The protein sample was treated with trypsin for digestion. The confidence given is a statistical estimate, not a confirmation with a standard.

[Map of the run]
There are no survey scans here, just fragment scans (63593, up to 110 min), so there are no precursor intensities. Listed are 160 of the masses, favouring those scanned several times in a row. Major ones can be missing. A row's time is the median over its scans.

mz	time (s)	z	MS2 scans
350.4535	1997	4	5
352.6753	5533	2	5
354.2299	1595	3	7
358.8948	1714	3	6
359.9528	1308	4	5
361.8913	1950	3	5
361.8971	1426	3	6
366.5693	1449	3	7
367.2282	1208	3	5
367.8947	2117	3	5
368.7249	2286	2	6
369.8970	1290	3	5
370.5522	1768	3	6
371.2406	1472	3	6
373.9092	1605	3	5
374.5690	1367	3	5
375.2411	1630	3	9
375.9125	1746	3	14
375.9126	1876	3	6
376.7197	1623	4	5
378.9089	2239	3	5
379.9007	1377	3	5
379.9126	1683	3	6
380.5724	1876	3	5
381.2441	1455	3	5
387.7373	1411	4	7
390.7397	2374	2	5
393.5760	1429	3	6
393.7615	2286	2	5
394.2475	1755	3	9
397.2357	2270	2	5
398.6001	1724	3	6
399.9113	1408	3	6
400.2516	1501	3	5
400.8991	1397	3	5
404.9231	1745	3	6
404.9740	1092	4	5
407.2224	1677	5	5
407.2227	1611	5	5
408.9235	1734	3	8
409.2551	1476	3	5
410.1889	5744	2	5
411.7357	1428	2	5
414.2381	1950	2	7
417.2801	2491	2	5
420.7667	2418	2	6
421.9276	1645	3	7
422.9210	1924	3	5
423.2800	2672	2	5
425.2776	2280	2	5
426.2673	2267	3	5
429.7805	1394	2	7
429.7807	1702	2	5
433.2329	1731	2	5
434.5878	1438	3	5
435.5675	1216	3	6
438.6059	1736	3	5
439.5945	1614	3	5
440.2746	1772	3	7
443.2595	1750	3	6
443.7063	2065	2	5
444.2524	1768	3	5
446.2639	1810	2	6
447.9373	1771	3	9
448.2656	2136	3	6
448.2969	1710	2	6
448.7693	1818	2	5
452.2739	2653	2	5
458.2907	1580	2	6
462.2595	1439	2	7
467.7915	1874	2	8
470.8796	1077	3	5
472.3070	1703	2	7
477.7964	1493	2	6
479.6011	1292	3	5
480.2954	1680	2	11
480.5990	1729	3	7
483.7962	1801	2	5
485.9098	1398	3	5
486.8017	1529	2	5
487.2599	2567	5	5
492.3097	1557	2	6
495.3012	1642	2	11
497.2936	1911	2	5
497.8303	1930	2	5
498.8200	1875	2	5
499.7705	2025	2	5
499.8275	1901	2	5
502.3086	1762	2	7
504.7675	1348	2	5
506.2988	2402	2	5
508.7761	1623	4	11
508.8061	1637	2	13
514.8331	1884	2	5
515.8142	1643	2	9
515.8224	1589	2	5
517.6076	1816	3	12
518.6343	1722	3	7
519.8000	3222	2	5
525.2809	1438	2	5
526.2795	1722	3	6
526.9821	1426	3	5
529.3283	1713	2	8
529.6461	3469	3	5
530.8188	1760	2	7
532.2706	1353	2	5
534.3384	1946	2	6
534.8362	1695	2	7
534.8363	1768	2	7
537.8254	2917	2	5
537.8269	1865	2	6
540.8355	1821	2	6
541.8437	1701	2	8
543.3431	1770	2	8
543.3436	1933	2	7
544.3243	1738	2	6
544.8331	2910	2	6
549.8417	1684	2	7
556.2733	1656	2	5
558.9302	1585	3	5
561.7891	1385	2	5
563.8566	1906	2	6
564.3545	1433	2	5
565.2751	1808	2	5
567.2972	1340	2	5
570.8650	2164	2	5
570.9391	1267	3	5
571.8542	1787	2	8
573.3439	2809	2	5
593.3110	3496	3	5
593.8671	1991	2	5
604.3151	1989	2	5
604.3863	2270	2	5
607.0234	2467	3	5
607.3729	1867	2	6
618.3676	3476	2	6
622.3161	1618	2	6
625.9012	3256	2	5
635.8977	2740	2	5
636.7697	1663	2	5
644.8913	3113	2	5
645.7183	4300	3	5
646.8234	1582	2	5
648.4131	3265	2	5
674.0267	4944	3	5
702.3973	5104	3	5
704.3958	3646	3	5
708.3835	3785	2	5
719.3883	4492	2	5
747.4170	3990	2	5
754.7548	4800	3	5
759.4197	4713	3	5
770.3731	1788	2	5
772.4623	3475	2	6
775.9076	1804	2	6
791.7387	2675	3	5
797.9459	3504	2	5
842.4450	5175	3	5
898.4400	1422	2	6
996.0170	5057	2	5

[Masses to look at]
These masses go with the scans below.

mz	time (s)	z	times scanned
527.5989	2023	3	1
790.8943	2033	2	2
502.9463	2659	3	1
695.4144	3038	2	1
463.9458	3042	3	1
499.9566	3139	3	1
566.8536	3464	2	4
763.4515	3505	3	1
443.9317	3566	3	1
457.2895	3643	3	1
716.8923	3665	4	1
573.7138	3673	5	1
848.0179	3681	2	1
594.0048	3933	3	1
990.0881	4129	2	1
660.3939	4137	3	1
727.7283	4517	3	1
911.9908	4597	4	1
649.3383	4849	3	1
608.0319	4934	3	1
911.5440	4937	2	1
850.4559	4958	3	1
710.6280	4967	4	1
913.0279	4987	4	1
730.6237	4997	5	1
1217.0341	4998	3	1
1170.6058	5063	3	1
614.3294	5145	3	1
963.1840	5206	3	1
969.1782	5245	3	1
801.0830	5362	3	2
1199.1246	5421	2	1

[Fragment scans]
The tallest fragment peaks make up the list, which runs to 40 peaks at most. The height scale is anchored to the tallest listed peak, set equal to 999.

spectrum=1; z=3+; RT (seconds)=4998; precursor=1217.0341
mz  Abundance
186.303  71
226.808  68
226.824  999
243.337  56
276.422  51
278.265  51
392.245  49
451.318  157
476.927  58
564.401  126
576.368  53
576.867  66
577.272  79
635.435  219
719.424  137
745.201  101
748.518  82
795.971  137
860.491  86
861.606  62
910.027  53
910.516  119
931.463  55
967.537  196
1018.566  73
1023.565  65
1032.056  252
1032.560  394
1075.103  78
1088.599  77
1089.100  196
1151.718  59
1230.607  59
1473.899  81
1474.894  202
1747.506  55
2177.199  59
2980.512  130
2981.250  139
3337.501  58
Possible identities:
- [TMTpro]-SLVDK[TMTpro]PENVEVDEIPGQQTTLLALK[TMTpro] | 99%
Peak annotations: 1032.560 is b13(2+) isotope, 1032.056 is b13(2+), 635.435 is y3, 967.537 is b12(2+), 1089.100 is b14(2+) isotope, 451.318 is y1, 719.424 is b4, 795.971 is b9(2+), 564.401 is y2, 860.491 is b10(2+), 748.518 is y4, 1473.899 is y11, 1088.599 is b14(2+), 576.867 is b5(2+) isotope, 861.606 is y5, 1151.718 is b5, 910.027 is b11(2+), 576.368 is b5(2+), 392.245 is b1

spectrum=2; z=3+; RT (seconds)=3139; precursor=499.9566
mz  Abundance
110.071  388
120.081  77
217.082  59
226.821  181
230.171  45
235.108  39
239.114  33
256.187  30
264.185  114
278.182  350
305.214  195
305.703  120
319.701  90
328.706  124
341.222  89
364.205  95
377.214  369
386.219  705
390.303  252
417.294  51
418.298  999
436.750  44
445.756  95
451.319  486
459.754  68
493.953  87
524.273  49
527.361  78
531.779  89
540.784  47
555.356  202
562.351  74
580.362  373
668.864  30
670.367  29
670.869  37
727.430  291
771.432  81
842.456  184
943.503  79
Possible identities:
- [TMTpro]-IHTDFEK[TMTpro] | 99%
Peak annotations: 418.298 is b1, 386.219 is b4(2+), 451.319 is y1, 110.071 is H immonium, 580.362 is y2, 377.214 is b4-H2O(2+), 278.182 is b2(2+), 727.430 is y3, 390.303 is a1, 555.356 is b2, 305.214 is whole tag, 842.456 is y4, 328.706 is b3(2+), 319.701 is b3-H2O(2+), 531.779 is y6-H2O(2+), 493.953 is prec-H2O(3+), 771.432 is b4, 943.503 is y5, 527.361 is a2, 120.081 is F immonium, 562.351 is y2-H2O, 459.754 is b5(2+), 217.082 is internal TD, 524.273 is b6(2+), 540.784 is y6(2+), 239.114 is internal HT

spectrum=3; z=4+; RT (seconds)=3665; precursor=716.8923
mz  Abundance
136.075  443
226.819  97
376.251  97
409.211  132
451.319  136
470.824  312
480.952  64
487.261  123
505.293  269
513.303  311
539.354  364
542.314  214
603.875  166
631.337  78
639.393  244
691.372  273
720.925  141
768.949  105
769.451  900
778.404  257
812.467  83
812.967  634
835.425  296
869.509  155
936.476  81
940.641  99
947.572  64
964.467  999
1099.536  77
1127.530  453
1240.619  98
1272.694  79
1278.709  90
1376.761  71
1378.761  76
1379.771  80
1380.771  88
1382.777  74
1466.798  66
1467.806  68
Possible identities:
- [TMTpro]-AEWSGEYISPYAEHGK[TMTpro]K[TMTpro] | 99%
Peak annotations: 964.467 is b6, 769.451 is y8(2+), 812.967 is y9(2+), 1127.530 is b7, 136.075 is Y immonium, 539.354 is y4(2+), 470.824 is y3(2+), 513.303 is y8(3+), 835.425 is b5, 691.372 is b3, 505.293 is b2, 778.404 is b4, 639.393 is y6(2+), 542.314 is y9(3+), 603.875 is y5(2+), 869.509 is y10(2+), 720.925 is y7(2+), 451.319 is y1, 940.641 is y3, 1240.619 is b8, 376.251 is b1, 936.476 is a6, 1099.536 is a7, 480.952 is y7(3+)

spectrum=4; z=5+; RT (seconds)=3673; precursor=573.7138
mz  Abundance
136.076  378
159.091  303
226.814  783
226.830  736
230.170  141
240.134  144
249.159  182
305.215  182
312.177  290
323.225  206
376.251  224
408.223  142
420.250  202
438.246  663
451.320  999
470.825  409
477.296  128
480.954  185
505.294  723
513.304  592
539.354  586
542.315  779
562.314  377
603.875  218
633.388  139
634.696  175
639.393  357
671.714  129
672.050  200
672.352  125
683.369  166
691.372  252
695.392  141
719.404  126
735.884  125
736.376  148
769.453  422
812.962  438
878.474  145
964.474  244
Same neutral mass as scan 3, in a different charge state and at about the same time. Shared peaks include that scan's y4(2+), y5(2+), y6(2+), y7(3+), y8(2+), y8(3+), y9(2+) and y9(3+).
Possible identities:
- [TMTpro]-AEWSGEYISPYAEHGK[TMTpro]K[TMTpro] | 99%
Peak annotations: 451.320 is y1, 542.315 is y9(3+), 505.294 is b2, 513.304 is y8(3+), 539.354 is y4(2+), 812.962 is y9(2+), 769.453 is y8(2+), 470.825 is y3(2+), 136.076 is Y immonium, 639.393 is y6(2+), 159.091 is W immonium, 691.372 is b3, 964.474 is b6, 376.251 is b1, 603.875 is y5(2+), 480.954 is y7(3+), 305.215 is whole tag, 477.296 is a2

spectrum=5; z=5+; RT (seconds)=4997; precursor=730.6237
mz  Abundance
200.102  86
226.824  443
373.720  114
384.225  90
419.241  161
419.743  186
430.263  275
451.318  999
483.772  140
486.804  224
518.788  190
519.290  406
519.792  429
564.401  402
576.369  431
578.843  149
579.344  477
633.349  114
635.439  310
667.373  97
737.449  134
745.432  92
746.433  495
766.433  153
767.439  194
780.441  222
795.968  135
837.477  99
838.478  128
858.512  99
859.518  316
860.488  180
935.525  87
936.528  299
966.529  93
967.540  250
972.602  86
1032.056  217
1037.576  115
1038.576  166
The same neutral mass as scan 1, at another charge and at about the same time. Shared peaks include scan 1's b5(2+), b9(2+), b10(2+), b12(2+), b13(2+), y1, y2 and y3.
Possible identities:
- [TMTpro]-SLVDK[TMTpro]PENVEVDEIPGQQTTLLALK[TMTpro] | 90%
Peak annotations: 451.318 is y1, 746.433 is b8(2+), 576.369 is b5(2+), 564.401 is y2, 635.439 is y3, 967.540 is b12(2+), 1032.056 is b13(2+), 860.488 is b10(2+), 795.968 is b9(2+), 737.449 is y11(2+), 858.512 is y13(2+)
Further peaks fit a co-eluting peptide: [TMTpro]-AEGALLINAVGVDDVK[TMTpro] [z=3] - 633.349 is b4, 780.441 is y4, 859.518 is b6, 936.528 is y6, 972.602 is b7

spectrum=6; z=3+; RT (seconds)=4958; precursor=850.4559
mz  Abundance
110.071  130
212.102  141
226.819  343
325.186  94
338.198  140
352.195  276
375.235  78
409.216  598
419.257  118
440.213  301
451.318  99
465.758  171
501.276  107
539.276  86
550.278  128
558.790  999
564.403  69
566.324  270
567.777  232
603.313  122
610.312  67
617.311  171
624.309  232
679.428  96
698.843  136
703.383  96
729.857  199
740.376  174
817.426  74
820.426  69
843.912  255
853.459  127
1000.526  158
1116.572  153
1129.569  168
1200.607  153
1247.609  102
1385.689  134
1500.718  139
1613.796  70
Possible identities:
- [TMTpro]-NTYHN[Deamidated]AAGVYVFEVDLK[TMTpro] | 95%
Peak annotations: 567.777 is b8(2+), 617.311 is b9(2+), 698.843 is b10(2+), 110.071 is H immonium, 419.257 is b1, 451.318 is y1, 679.428 is y3, 820.426 is b4, 564.403 is y2

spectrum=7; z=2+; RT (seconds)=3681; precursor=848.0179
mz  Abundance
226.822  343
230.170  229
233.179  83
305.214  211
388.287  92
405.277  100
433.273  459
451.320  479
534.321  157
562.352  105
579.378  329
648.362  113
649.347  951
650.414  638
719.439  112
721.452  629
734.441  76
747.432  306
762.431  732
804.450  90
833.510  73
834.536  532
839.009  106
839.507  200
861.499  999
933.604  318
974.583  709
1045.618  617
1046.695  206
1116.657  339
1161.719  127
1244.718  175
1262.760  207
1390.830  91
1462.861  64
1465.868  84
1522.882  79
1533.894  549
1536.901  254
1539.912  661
Possible identities:
- [TMTpro]-QTDIVLAAQK[TMTpro] | 99%
Peak annotations: 861.499 is b5, 649.347 is b3, 762.431 is b4, 974.583 is b6, 650.414 is y3, 721.452 is y4, 1045.618 is b7, 834.536 is y5, 451.320 is y1, 433.273 is b1, 1116.657 is b8, 579.378 is y2, 933.604 is y6, 305.214 is whole tag, 1262.760 is y9, 1046.695 is y7, 839.507 is prec-NH3(2+), 1244.718 is b9, 534.321 is b2, 1161.719 is y8, 839.009 is prec-H2O(2+), 562.352 is y2-NH3, 405.277 is a1, 734.441 is a4, 833.510 is a5

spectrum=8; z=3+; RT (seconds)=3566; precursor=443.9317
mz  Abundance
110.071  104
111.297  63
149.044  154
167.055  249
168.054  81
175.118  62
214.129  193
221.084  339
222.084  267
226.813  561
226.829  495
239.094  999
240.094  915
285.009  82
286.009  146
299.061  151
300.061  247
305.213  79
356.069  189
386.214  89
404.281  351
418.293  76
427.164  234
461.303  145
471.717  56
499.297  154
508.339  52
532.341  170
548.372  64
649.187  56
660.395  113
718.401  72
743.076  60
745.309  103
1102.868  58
Possible identities:
- [TMTpro]-VGEQLLNPR | 90%
Peak annotations: 404.281 is b1, 499.297 is y4, 461.303 is b2, 386.214 is y3, 305.213 is whole tag, 718.401 is b4, 175.118 is y1

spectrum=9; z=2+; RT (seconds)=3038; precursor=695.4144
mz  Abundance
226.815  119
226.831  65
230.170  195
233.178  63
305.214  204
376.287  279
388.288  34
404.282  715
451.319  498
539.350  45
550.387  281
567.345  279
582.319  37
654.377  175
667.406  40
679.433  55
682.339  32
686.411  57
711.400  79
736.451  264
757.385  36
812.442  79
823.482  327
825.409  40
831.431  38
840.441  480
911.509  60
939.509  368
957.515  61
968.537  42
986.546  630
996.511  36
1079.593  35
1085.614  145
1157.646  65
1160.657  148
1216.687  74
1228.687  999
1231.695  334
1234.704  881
Possible identities:
- [TMTpro]-VYSGEVK[TMTpro] | 99%
Peak annotations: 404.282 is b1, 986.546 is y6, 451.319 is y1, 840.441 is b5, 939.509 is b6, 823.482 is y5, 550.387 is y2, 376.287 is a1, 567.345 is b2, 736.451 is y4, 305.214 is whole tag, 654.377 is b3, 711.400 is b4, 812.442 is a5, 911.509 is a6, 686.411 is prec-H2O(2+), 679.433 is y3, 539.350 is a2, 968.537 is y6-H2O

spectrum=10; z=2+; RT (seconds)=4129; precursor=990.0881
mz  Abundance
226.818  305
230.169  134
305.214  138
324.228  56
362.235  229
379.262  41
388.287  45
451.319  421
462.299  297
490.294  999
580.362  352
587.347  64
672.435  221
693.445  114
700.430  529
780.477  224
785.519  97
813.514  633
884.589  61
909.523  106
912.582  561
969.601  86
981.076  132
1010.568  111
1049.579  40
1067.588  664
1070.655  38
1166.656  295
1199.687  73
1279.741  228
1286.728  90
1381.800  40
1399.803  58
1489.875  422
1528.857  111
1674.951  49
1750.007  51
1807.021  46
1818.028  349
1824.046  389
Possible identities:
- [TMTpro]-GQPILVGTESIEK[TMTpro] | 99%
Peak annotations: 490.294 is b2, 1067.588 is y7, 813.514 is b5, 912.582 is b6, 700.430 is b4, 1489.875 is y11, 451.319 is y1, 580.362 is y2, 462.299 is a2, 1166.656 is y8, 362.235 is b1, 1279.741 is y9, 780.477 is y4, 672.435 is a4, 305.214 is whole tag, 981.076 is prec-H2O(2+), 693.445 is y3, 1010.568 is y6, 1528.857 is b12, 909.523 is y5, 785.519 is a5, 1286.728 is b10, 969.601 is b7, 1199.687 is b9, 587.347 is b3, 884.589 is a6, 1399.803 is b11, 324.228 is internal PIL, 1381.800 is b11-H2O, 1049.579 is y7-H2O, 1070.655 is b8

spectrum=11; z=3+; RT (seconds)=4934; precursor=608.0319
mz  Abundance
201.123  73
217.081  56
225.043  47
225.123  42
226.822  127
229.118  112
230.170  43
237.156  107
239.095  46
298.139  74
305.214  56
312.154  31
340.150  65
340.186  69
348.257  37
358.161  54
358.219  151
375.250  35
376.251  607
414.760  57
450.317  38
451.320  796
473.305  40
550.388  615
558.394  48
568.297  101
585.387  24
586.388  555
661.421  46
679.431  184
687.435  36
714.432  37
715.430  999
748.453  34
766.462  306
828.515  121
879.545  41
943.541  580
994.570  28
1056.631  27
Possible identities:
- [TMTpro]-APLELDLSEVK[TMTpro] | 99%
Peak annotations: 715.430 is b4, 451.320 is y1, 550.388 is y2, 376.251 is b1, 943.541 is b6, 586.388 is b3, 766.462 is y4, 679.431 is y3, 828.515 is b5, 229.118 is internal LD, 568.297 is internal PLELD, 201.123 is internal LS, 340.186 is internal PLE, 340.150 is internal ELD-H2O, 305.214 is whole tag, 217.081 is internal SE, 358.161 is internal ELD, 558.394 is a3, 661.421 is y3-H2O, 879.545 is y5, 473.305 is b2, 348.257 is a1, 687.435 is a4, 748.453 is y4-H2O, 994.570 is y6, 1056.631 is b7

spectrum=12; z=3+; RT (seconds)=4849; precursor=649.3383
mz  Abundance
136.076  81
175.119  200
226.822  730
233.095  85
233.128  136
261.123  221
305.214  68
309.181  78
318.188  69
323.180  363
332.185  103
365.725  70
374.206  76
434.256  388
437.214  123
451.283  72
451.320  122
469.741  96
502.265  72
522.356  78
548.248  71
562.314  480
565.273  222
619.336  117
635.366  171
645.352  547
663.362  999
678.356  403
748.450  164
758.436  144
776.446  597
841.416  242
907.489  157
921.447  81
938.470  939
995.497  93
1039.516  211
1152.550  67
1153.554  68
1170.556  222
Possible identities:
- [TMTpro]-EQTLMTPYLQFDR | 99%
Peak annotations: 663.362 is b3, 938.470 is y7, 776.446 is b4, 645.352 is b3-H2O, 562.314 is b2, 678.356 is y5, 434.256 is b1, 841.416 is y6, 565.273 is y4, 1170.556 is y9, 261.123 is internal PY, 1039.516 is y8, 175.119 is y1, 635.366 is a3, 748.450 is a4, 907.489 is b5, 758.436 is b4-H2O, 233.128 is internal PY-CO, 437.214 is y3, 469.741 is y7(2+), 233.095 is internal MT, 136.076 is Y immonium, 921.447 is y7-NH3, 374.206 is internal PYL, 502.265 is internal PYLQ, 548.248 is y4-NH3, 1153.554 is y9-H2O isotope, 305.214 is whole tag, 1152.550 is y9-H2O

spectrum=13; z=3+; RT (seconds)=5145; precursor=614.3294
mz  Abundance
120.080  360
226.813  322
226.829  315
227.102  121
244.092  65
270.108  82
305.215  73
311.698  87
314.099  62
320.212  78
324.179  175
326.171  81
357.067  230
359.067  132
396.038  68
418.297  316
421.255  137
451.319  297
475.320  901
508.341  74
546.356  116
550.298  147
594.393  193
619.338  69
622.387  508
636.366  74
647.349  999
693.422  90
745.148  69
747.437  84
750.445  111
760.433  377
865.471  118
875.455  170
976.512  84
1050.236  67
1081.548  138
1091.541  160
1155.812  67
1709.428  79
Possible identities:
- [TMTpro]-LGFQDTDLPEVFR | 99%
Peak annotations: 647.349 is y5, 475.320 is b2, 622.387 is b3, 760.433 is y6, 120.080 is F immonium, 418.297 is b1, 594.393 is a3, 324.179 is y5(2+), 875.455 is y7, 1091.541 is y9, 550.298 is y4, 1081.548 is b7, 421.255 is y3, 227.102 is internal PE, 865.471 is b5, 750.445 is b4, 976.512 is y8, 326.171 is internal DLP, 305.215 is whole tag, 244.092 is internal QD

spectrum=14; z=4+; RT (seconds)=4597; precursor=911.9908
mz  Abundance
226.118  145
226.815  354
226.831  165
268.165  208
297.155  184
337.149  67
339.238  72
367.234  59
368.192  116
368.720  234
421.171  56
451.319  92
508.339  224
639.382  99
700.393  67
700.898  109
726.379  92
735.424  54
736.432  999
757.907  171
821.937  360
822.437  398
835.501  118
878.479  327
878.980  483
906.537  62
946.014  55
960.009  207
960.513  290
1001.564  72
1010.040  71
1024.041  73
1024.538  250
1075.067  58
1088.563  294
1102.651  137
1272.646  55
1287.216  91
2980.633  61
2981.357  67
Possible identities:
- [TMTpro]-LARPGSDVALDDQLYQEPQAAPVAVPMGK[TMTpro] | 99%
Peak annotations: 736.432 is y4, 878.980 is b14(2+) isotope, 822.437 is b13(2+) isotope, 821.937 is b13(2+), 878.479 is b14(2+), 1088.563 is b17(2+), 960.513 is b15(2+) isotope, 368.720 is y4(2+), 508.339 is y2, 268.165 is internal APV, 960.009 is b15(2+), 297.155 is internal PQA, 757.907 is b12(2+), 226.118 is internal PQ, 1102.651 is y8, 835.501 is y5, 368.192 is internal PQAA, 700.898 is b11(2+) isotope, 639.382 is y3, 451.319 is y1, 1024.041 is b16(2+), 1001.564 is b7, 700.393 is b11(2+), 906.537 is y6, 367.234 is internal PVAV, 421.171 is internal YQE, 735.424 is y12(2+)

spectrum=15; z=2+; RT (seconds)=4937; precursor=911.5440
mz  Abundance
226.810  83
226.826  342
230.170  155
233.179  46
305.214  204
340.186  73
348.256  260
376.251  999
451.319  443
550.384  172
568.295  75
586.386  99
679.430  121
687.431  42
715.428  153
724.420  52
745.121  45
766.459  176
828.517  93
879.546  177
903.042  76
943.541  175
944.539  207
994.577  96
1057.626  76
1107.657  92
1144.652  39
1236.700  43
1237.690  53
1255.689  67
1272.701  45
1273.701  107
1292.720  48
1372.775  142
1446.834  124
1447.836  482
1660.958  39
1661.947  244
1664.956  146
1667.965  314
The same neutral mass as scan 11, in a different charge state and at about the same time. The peaks in common include scan 11's b5, b6, y1, y2, y3, y4, y5 and y6.
Possible identities:
- [TMTpro]-APLELDLSEVK[TMTpro] | 99%
Peak annotations: 376.251 is b1, 451.319 is y1, 348.256 is a1, 944.539 is b6 isotope, 305.214 is whole tag, 879.546 is y5, 766.459 is y4, 943.541 is b6, 550.384 is y2, 715.428 is b4, 1446.834 is y10, 679.430 is y3, 586.386 is b3, 994.577 is y6, 828.517 is b5, 1107.657 is y7, 568.295 is internal PLELD, 340.186 is internal PLE, 1272.701 is b9, 1236.700 is y8, 687.431 is a4

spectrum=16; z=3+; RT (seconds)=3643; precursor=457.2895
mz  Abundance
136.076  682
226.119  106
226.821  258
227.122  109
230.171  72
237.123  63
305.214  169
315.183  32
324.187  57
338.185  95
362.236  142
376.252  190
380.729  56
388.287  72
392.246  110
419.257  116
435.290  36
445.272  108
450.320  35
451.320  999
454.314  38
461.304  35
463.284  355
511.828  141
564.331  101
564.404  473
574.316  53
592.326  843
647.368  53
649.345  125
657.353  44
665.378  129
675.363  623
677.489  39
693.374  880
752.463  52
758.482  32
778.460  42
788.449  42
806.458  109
Possible identities:
- [TMTpro]-SAETLLK[TMTpro] | 98%
Peak annotations: 451.320 is y1, 693.374 is b4, 592.326 is b3, 675.363 is b4-H2O, 564.404 is y2, 463.284 is b2, 305.214 is whole tag, 665.378 is a4, 392.246 is b1, 806.458 is b5, 445.272 is b2-H2O, 564.331 is a3, 574.316 is b3-H2O, 788.449 is b5-H2O, 778.460 is a5, 677.489 is y3, 435.290 is a2

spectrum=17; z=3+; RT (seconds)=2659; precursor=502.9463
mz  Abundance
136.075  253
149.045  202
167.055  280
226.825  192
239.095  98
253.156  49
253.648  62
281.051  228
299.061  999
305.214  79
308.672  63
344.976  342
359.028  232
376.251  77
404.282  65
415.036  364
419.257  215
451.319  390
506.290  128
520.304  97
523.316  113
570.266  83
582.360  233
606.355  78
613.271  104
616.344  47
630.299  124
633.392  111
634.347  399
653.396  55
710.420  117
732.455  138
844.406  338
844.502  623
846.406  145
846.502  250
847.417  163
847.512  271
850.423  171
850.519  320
Possible identities:
- [TMTpro]-NSQYGAMK[TMTpro] | 99%
Peak annotations: 634.347 is b3, 451.319 is y1, 136.075 is Y immonium, 582.360 is y2, 419.257 is b1, 506.290 is b2, 710.420 is y4, 305.214 is whole tag, 606.355 is a3, 653.396 is y3

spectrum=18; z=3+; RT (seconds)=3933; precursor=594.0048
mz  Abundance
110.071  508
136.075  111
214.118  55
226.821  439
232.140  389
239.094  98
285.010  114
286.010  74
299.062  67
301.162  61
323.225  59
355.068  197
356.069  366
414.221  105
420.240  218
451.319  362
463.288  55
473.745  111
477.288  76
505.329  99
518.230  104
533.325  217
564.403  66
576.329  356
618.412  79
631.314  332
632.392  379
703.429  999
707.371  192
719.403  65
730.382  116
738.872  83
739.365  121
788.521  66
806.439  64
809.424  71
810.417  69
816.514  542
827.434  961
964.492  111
Possible identities:
- [TMTpro]-DLVAIHPVLNGN[Deamidated]GR | 90%
- [TMTpro]-DLVAIHPVLN[Deamidated]GNGR | 10%
Positional isomers that this scan does not fully resolve.
Peak annotations for the first candidate: 703.429 is b4, 827.434 is y8, 816.514 is b5, 110.071 is H immonium, 232.140 is y2, 632.392 is b3, 631.314 is y6, 420.240 is b1, 533.325 is b2, 730.382 is y7, 964.492 is y9, 414.221 is y8(2+), 518.230 is y5, 505.329 is a2, 477.288 is b6(2+), 788.521 is a5

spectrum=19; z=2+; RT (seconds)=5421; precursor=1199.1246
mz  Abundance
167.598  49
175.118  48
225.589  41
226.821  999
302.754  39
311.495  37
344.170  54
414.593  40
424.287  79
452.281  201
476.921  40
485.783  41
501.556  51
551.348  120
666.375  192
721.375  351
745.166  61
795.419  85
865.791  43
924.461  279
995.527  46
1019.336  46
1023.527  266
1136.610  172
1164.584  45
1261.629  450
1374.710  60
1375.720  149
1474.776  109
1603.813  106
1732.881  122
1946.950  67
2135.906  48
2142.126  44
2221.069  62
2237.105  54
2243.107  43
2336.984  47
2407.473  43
Possible identities:
- [TMTpro]-FVDEEVLPGTGLDAAAFWR | 99%
Peak annotations: 1261.629 is y12, 721.375 is y6, 924.461 is b5, 1023.527 is b6, 452.281 is b1, 666.375 is b3, 1136.610 is b7, 551.348 is b2, 795.419 is b4, 424.287 is a1, 1374.710 is y13, 344.170 is y2-NH3, 175.118 is y1, 995.527 is a6, 1164.584 is y11

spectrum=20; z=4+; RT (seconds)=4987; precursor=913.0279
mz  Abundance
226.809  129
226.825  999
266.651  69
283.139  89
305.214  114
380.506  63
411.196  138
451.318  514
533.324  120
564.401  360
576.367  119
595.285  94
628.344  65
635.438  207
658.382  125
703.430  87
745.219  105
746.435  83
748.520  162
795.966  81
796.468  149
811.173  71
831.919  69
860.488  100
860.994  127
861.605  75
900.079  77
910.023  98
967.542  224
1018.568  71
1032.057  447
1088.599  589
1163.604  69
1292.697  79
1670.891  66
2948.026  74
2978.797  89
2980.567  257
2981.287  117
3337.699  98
Same neutral mass as scan 5, in a different charge state and at about the same time. Shared peaks include scan 5's b8(2+), b9(2+), b10(2+), b12(2+), b13(2+), y1, y2 and y3.
Possible identities:
- [TMTpro]-SLVDK[TMTpro]PENVEVDEIPGQQTTLLALK[TMTpro] | 99%
Peak annotations: 1088.599 is b14(2+), 451.318 is y1, 1032.057 is b13(2+), 564.401 is y2, 967.542 is b12(2+), 635.438 is y3, 748.520 is y4, 796.468 is b9(2+) isotope, 411.196 is internal PGQQ, 860.994 is b10(2+) isotope, 576.367 is b5(2+), 305.214 is whole tag, 860.488 is b10(2+), 910.023 is b11(2+), 283.139 is internal PGQ, 746.435 is b8(2+), 795.966 is b9(2+), 861.605 is y5

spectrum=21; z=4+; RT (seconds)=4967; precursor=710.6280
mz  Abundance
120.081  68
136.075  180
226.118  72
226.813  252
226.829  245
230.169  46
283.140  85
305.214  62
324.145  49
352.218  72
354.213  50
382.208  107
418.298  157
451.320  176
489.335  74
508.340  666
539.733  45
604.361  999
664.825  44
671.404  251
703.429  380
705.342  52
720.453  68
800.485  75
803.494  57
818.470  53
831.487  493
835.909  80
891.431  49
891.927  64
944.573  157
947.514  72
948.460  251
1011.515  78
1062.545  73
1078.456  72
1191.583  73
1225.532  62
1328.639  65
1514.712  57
Possible identities:
- [TMTpro]-IADVQLPQGVWHEDEFYGK[TMTpro] | 99%
Peak annotations: 604.361 is b3, 508.340 is y2, 831.487 is b5, 703.429 is b4, 948.460 is y13(2+), 671.404 is y3, 136.075 is Y immonium, 451.320 is y1, 944.573 is b6, 418.298 is b1, 382.208 is internal PQGV, 283.140 is internal PQG, 835.909 is y11(2+), 1011.515 is b15(2+), 489.335 is b2, 1062.545 is y6, 1191.583 is y7, 226.118 is internal PQ, 947.514 is y5, 120.081 is F immonium, 1328.639 is y8, 891.927 is y12-NH3(2+) isotope, 305.214 is whole tag, 803.494 is a5, 1514.712 is y9, 818.470 is y4, 705.342 is internal PQGVWH, 891.431 is y12-NH3(2+), 324.145 is internal WH, 664.825 is y8(2+)

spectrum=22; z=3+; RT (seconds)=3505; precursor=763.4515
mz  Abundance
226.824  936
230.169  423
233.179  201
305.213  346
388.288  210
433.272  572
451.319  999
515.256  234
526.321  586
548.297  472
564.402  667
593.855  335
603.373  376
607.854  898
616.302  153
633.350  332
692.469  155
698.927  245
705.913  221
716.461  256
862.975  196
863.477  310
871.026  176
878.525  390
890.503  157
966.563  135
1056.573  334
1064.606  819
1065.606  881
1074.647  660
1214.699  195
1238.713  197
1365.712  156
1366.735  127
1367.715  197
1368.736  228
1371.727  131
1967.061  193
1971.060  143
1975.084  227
Possible identities:
- [TMTpro]-QDAK[TMTpro]YPVDAQLK[TMTpro] | 99%
Peak annotations: 451.319 is y1, 607.854 is b5(2+), 564.402 is y2, 1074.647 is y7, 526.321 is b4(2+), 433.272 is b1, 548.297 is b2, 878.525 is y5, 305.213 is whole tag, 863.477 is b10(2+) isotope, 705.913 is b7(2+), 862.975 is b10(2+), 1214.699 is b5, 871.026 is y10(2+)

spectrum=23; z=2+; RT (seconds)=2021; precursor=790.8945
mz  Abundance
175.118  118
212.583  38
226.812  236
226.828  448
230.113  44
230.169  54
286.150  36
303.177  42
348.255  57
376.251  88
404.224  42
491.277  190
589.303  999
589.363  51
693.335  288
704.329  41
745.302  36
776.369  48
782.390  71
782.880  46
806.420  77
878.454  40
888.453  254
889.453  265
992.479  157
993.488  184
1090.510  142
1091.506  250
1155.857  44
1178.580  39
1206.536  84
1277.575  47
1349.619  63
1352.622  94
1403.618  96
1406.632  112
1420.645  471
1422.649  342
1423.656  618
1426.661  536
Possible identities:
- [TMTpro]-ADSDIADGQTQR | 99%
Peak annotations: 589.303 is y5, 693.335 is b4, 889.453 is y8 isotope, 888.453 is y8, 491.277 is b2, 993.488 is b7 isotope, 992.479 is b7, 1090.510 is y10, 175.118 is y1, 376.251 is b1, 806.420 is b5, 348.255 is a1, 303.177 is y2, 404.224 is y3, 704.329 is y6, 286.150 is y2-NH3

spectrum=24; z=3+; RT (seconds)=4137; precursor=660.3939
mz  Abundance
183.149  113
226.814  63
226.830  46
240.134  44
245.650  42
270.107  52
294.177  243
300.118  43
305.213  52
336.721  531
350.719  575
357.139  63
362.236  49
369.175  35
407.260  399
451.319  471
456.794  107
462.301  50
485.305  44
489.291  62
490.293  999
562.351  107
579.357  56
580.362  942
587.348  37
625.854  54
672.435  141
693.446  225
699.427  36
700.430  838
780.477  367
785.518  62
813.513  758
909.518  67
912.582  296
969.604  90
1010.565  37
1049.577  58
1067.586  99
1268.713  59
The same neutral mass as scan 10, in a different charge state and at about the same time. Recurring here: scan 10's b7, y1, y2, y3, y4, y5, y6 and y7.
Possible identities:
- [TMTpro]-GQPILVGTESIEK[TMTpro] | 99%
Peak annotations: 490.293 is b2, 580.362 is y2, 700.430 is b4, 813.513 is b5, 451.319 is y1, 780.477 is y4, 912.582 is b6, 693.446 is y3, 672.435 is a4, 562.351 is y2-H2O, 1067.586 is y7, 969.604 is b7, 909.518 is y5, 785.518 is a5, 1268.713 is b10-H2O, 1049.577 is y7-H2O, 305.213 is whole tag, 462.301 is a2, 362.236 is b1, 1010.565 is y6, 587.348 is b3

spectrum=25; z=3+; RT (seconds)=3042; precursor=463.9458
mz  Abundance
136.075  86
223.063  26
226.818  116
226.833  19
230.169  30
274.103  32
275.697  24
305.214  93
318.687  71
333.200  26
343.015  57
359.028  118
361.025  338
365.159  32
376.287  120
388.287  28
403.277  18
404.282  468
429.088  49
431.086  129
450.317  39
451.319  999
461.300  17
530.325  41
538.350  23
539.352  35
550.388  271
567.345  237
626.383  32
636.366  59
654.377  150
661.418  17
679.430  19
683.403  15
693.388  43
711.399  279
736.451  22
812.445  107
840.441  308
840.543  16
The same neutral mass as scan 9, at another charge and at about the same time. Shared peaks include that scan's b2, b3, b4, b5, y1, y2, y3 and y4.
Possible identities:
- [TMTpro]-VYSGEVK[TMTpro] | 99%
Peak annotations: 451.319 is y1, 404.282 is b1, 840.441 is b5, 711.399 is b4, 550.388 is y2, 567.345 is b2, 654.377 is b3, 376.287 is a1, 812.445 is a5, 305.214 is whole tag, 136.075 is Y immonium, 636.366 is b3-H2O, 693.388 is b4-H2O, 539.352 is a2, 274.103 is internal SGE, 626.383 is a3, 275.697 is y2(2+), 736.451 is y4, 679.430 is y3, 661.418 is y3-H2O, 683.403 is a4

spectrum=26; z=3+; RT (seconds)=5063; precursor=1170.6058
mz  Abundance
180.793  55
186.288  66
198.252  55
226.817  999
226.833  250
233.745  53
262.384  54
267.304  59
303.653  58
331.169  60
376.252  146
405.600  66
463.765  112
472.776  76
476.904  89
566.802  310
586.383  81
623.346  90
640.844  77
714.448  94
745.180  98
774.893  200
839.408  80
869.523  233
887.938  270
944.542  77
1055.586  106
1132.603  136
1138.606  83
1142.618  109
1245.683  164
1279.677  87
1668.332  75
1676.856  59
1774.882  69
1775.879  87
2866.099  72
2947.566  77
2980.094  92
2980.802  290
Possible identities:
- [TMTpro]-APLGATEMGLIYVNPEGPDHSGEPLSAAAAIR at M+1 | 85%
- [TMTpro]-APLGATEMGLIYVN[Deamidated]PEGPDHSGEPLSAAAAIR | 5%
The extra dalton could be deamidation or an isotope peak.
Peak annotations for the first candidate: 887.938 is y18(2+), 869.523 is y9, 774.893 is y16(2+), 1245.683 is b10, 376.252 is b1, 1132.603 is b9, 1142.618 is y12, 1055.586 is y11, 714.448 is b5, 1279.677 is y13, 1775.879 is y18 isotope, 586.383 is b3, 839.408 is y17(2+), 944.542 is b7, 1774.882 is y18

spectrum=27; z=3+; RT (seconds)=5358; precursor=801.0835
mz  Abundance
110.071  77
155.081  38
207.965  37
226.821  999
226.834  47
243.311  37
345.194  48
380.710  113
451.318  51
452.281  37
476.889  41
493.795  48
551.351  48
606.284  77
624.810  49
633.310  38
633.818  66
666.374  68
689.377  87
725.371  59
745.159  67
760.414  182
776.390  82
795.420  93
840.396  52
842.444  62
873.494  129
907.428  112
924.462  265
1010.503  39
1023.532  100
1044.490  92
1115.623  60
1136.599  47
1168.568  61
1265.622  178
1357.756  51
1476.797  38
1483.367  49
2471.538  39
Against scan 19, this peptide measures about 3.99 Da heavier. The peaks in common include scan 19's b1, b2, b3, b4, b5, b6 and b7. Shifted by that mass: that scan's y6 to 725.371, y11 to 1168.568, y12 to 1265.622.
Possible identities:
- [TMTpro]-FVDEEVLPGTGLDAAAFW[Trp->Kynurenin]R | 80%
Peak annotations: 924.462 is b5, 1265.622 is y12, 1023.532 is b6, 795.420 is b4, 666.374 is b3, 1168.568 is y11, 725.371 is y6, 840.396 is y7, 624.810 is y12-NH3(2+), 551.351 is b2, 1136.599 is b7, 1010.503 is y9, 633.310 is y12(2+), 452.281 is b1

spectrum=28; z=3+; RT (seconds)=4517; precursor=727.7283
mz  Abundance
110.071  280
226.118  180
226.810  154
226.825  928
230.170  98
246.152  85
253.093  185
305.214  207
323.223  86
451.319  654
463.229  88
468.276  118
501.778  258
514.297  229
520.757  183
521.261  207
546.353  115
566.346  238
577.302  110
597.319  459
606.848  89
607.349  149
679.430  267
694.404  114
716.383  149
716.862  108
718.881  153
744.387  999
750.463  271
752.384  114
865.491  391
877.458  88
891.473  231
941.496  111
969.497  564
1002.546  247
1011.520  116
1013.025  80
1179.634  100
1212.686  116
Possible identities:
- [TMTpro]-YEFPQPLHDALDK[TMTpro] | 90%
Peak annotations: 744.387 is b3, 451.319 is y1, 969.497 is b5, 597.319 is b2, 865.491 is y5, 110.071 is H immonium, 750.463 is y4, 679.430 is y3, 501.778 is y6(2+), 1002.546 is y6, 566.346 is y2, 305.214 is whole tag, 253.093 is internal HD, 226.118 is internal PQ, 468.276 is b1, 1212.686 is y8, 941.496 is a5, 1179.634 is b7, 606.848 is y8(2+), 463.229 is internal PLHD

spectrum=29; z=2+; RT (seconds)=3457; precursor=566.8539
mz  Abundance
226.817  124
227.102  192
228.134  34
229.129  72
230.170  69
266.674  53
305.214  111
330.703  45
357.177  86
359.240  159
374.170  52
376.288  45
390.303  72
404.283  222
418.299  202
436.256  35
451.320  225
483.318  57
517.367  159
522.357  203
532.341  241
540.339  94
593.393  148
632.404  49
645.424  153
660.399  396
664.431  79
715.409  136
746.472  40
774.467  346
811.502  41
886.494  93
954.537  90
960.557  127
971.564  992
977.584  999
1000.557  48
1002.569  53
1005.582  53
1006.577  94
Possible identities:
- [TMTpro]-IVQEIAR | 85%
Peak annotations: 774.467 is b4, 418.299 is b1, 359.240 is y3, 517.367 is b2, 645.424 is b3, 715.409 is y6, 305.214 is whole tag, 357.177 is internal VQE, 229.129 is y2-NH3, 390.303 is a1, 746.472 is a4
Further peaks fit a co-eluting peptide: [TMTpro]-VQQPEFAAAK[TMTpro] [z=3] - 451.320 is y1, 522.357 is y2, 532.341 is b2, 593.393 is y3, 660.399 is b3, 664.431 is y4, 811.502 is y5, 886.494 is b5

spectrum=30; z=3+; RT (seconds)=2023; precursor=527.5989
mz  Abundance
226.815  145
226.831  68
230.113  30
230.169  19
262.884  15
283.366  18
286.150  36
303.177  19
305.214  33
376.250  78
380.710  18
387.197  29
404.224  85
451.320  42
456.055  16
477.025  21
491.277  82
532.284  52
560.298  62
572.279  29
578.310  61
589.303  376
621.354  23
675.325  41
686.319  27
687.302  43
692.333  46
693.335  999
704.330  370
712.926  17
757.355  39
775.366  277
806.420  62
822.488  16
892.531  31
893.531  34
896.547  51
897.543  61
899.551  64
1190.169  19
The same neutral mass as scan 23, in a different charge state and at about the same time. Shared peaks include that scan's b1, b2, b4, b5, y2, y3, y5 and y6.
Possible identities:
- [TMTpro]-ADSDIADGQTQR | 99%
Peak annotations: 693.335 is b4, 589.303 is y5, 704.330 is y6, 775.366 is y7, 404.224 is y3, 491.277 is b2, 376.250 is b1, 806.420 is b5, 560.298 is b3-H2O, 578.310 is b3, 532.284 is y4, 687.302 is y6-NH3, 675.325 is b4-H2O, 757.355 is y7-H2O, 286.150 is y2-NH3, 305.214 is whole tag, 230.113 is internal QT, 572.279 is y5-NH3, 387.197 is y3-NH3, 686.319 is y6-H2O, 303.177 is y2

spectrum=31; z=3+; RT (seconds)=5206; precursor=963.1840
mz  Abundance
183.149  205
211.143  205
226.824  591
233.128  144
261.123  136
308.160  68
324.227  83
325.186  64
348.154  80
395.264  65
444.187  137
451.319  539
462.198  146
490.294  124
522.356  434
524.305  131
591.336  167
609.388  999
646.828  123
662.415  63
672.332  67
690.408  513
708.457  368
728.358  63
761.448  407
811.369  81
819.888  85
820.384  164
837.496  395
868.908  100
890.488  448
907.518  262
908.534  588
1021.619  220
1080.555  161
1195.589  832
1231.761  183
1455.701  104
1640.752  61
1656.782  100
Possible identities:
- [TMTpro]-GQTVAEW[Trp->Kynurenin]DPYSNPIIAEVSAK[TMTpro] | 90%
Peak annotations: 609.388 is y3, 1195.589 is b8, 908.534 is y6, 451.319 is y1, 690.408 is b4, 890.488 is b6, 522.356 is y2, 761.448 is b5, 837.496 is y5, 708.457 is y4, 1021.619 is y7, 183.149 is internal PI-CO, 211.143 is internal PI, 1231.761 is y9, 591.336 is b3, 1080.555 is b7, 462.198 is internal PYSN, 233.128 is internal PY-CO, 261.123 is internal PY, 524.305 is internal PIIAE, 490.294 is b2, 1455.701 is b10, 1656.782 is b12, 324.227 is internal PII, 348.154 is internal PYS, 672.332 is internal PYSNPI, 395.264 is internal PIIA, 325.186 is internal NPI, 662.415 is a4

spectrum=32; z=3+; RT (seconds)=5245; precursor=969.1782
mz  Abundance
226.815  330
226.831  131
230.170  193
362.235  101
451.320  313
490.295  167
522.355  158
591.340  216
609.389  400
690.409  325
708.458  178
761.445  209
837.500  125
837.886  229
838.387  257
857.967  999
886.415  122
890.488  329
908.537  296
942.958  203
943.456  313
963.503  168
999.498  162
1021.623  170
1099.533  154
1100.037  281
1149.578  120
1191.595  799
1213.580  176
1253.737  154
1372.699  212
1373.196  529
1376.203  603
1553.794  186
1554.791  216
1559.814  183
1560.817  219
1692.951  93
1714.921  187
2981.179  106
Possible identities: no reliable match

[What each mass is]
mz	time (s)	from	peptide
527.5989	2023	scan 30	[TMTpro]-ADSDIADGQTQR
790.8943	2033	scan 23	[TMTpro]-ADSDIADGQTQR
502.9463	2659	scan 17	[TMTpro]-NSQYGAMK[TMTpro]
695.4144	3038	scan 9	[TMTpro]-VYSGEVK[TMTpro]
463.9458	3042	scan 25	[TMTpro]-VYSGEVK[TMTpro]
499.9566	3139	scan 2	[TMTpro]-IHTDFEK[TMTpro]
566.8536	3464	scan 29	[TMTpro]-IVQEIAR
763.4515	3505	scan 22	[TMTpro]-QDAK[TMTpro]YPVDAQLK[TMTpro]
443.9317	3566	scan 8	[TMTpro]-VGEQLLNPR
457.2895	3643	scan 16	[TMTpro]-SAETLLK[TMTpro]
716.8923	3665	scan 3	[TMTpro]-AEWSGEYISPYAEHGK[TMTpro]K[TMTpro]
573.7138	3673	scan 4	[TMTpro]-AEWSGEYISPYAEHGK[TMTpro]K[TMTpro]
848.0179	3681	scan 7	[TMTpro]-QTDIVLAAQK[TMTpro]
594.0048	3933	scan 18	[TMTpro]-DLVAIHPVLNGN[Deamidated]GR (site uncertain)
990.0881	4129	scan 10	[TMTpro]-GQPILVGTESIEK[TMTpro]
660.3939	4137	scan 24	[TMTpro]-GQPILVGTESIEK[TMTpro]
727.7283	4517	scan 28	[TMTpro]-YEFPQPLHDALDK[TMTpro]
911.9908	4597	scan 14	[TMTpro]-LARPGSDVALDDQLYQEPQAAPVAVPMGK[TMTpro]
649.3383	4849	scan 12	[TMTpro]-EQTLMTPYLQFDR
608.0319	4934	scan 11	[TMTpro]-APLELDLSEVK[TMTpro]
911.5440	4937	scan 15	[TMTpro]-APLELDLSEVK[TMTpro]
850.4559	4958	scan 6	[TMTpro]-NTYHN[Deamidated]AAGVYVFEVDLK[TMTpro]
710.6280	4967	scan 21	[TMTpro]-IADVQLPQGVWHEDEFYGK[TMTpro]
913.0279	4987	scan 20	[TMTpro]-SLVDK[TMTpro]PENVEVDEIPGQQTTLLALK[TMTpro]
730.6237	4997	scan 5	[TMTpro]-SLVDK[TMTpro]PENVEVDEIPGQQTTLLALK[TMTpro]
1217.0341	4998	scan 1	[TMTpro]-SLVDK[TMTpro]PENVEVDEIPGQQTTLLALK[TMTpro]
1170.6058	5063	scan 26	[TMTpro]-APLGATEMGLIYVNPEGPDHSGEPLSAAAAIR at M+1
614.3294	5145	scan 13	[TMTpro]-LGFQDTDLPEVFR
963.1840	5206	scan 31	[TMTpro]-GQTVAEW[Trp->Kynurenin]DPYSNPIIAEVSAK[TMTpro]
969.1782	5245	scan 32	unknown
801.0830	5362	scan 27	[TMTpro]-FVDEEVLPGTGLDAAAFW[Trp->Kynurenin]R (uncertain)
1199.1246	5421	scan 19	[TMTpro]-FVDEEVLPGTGLDAAAFWR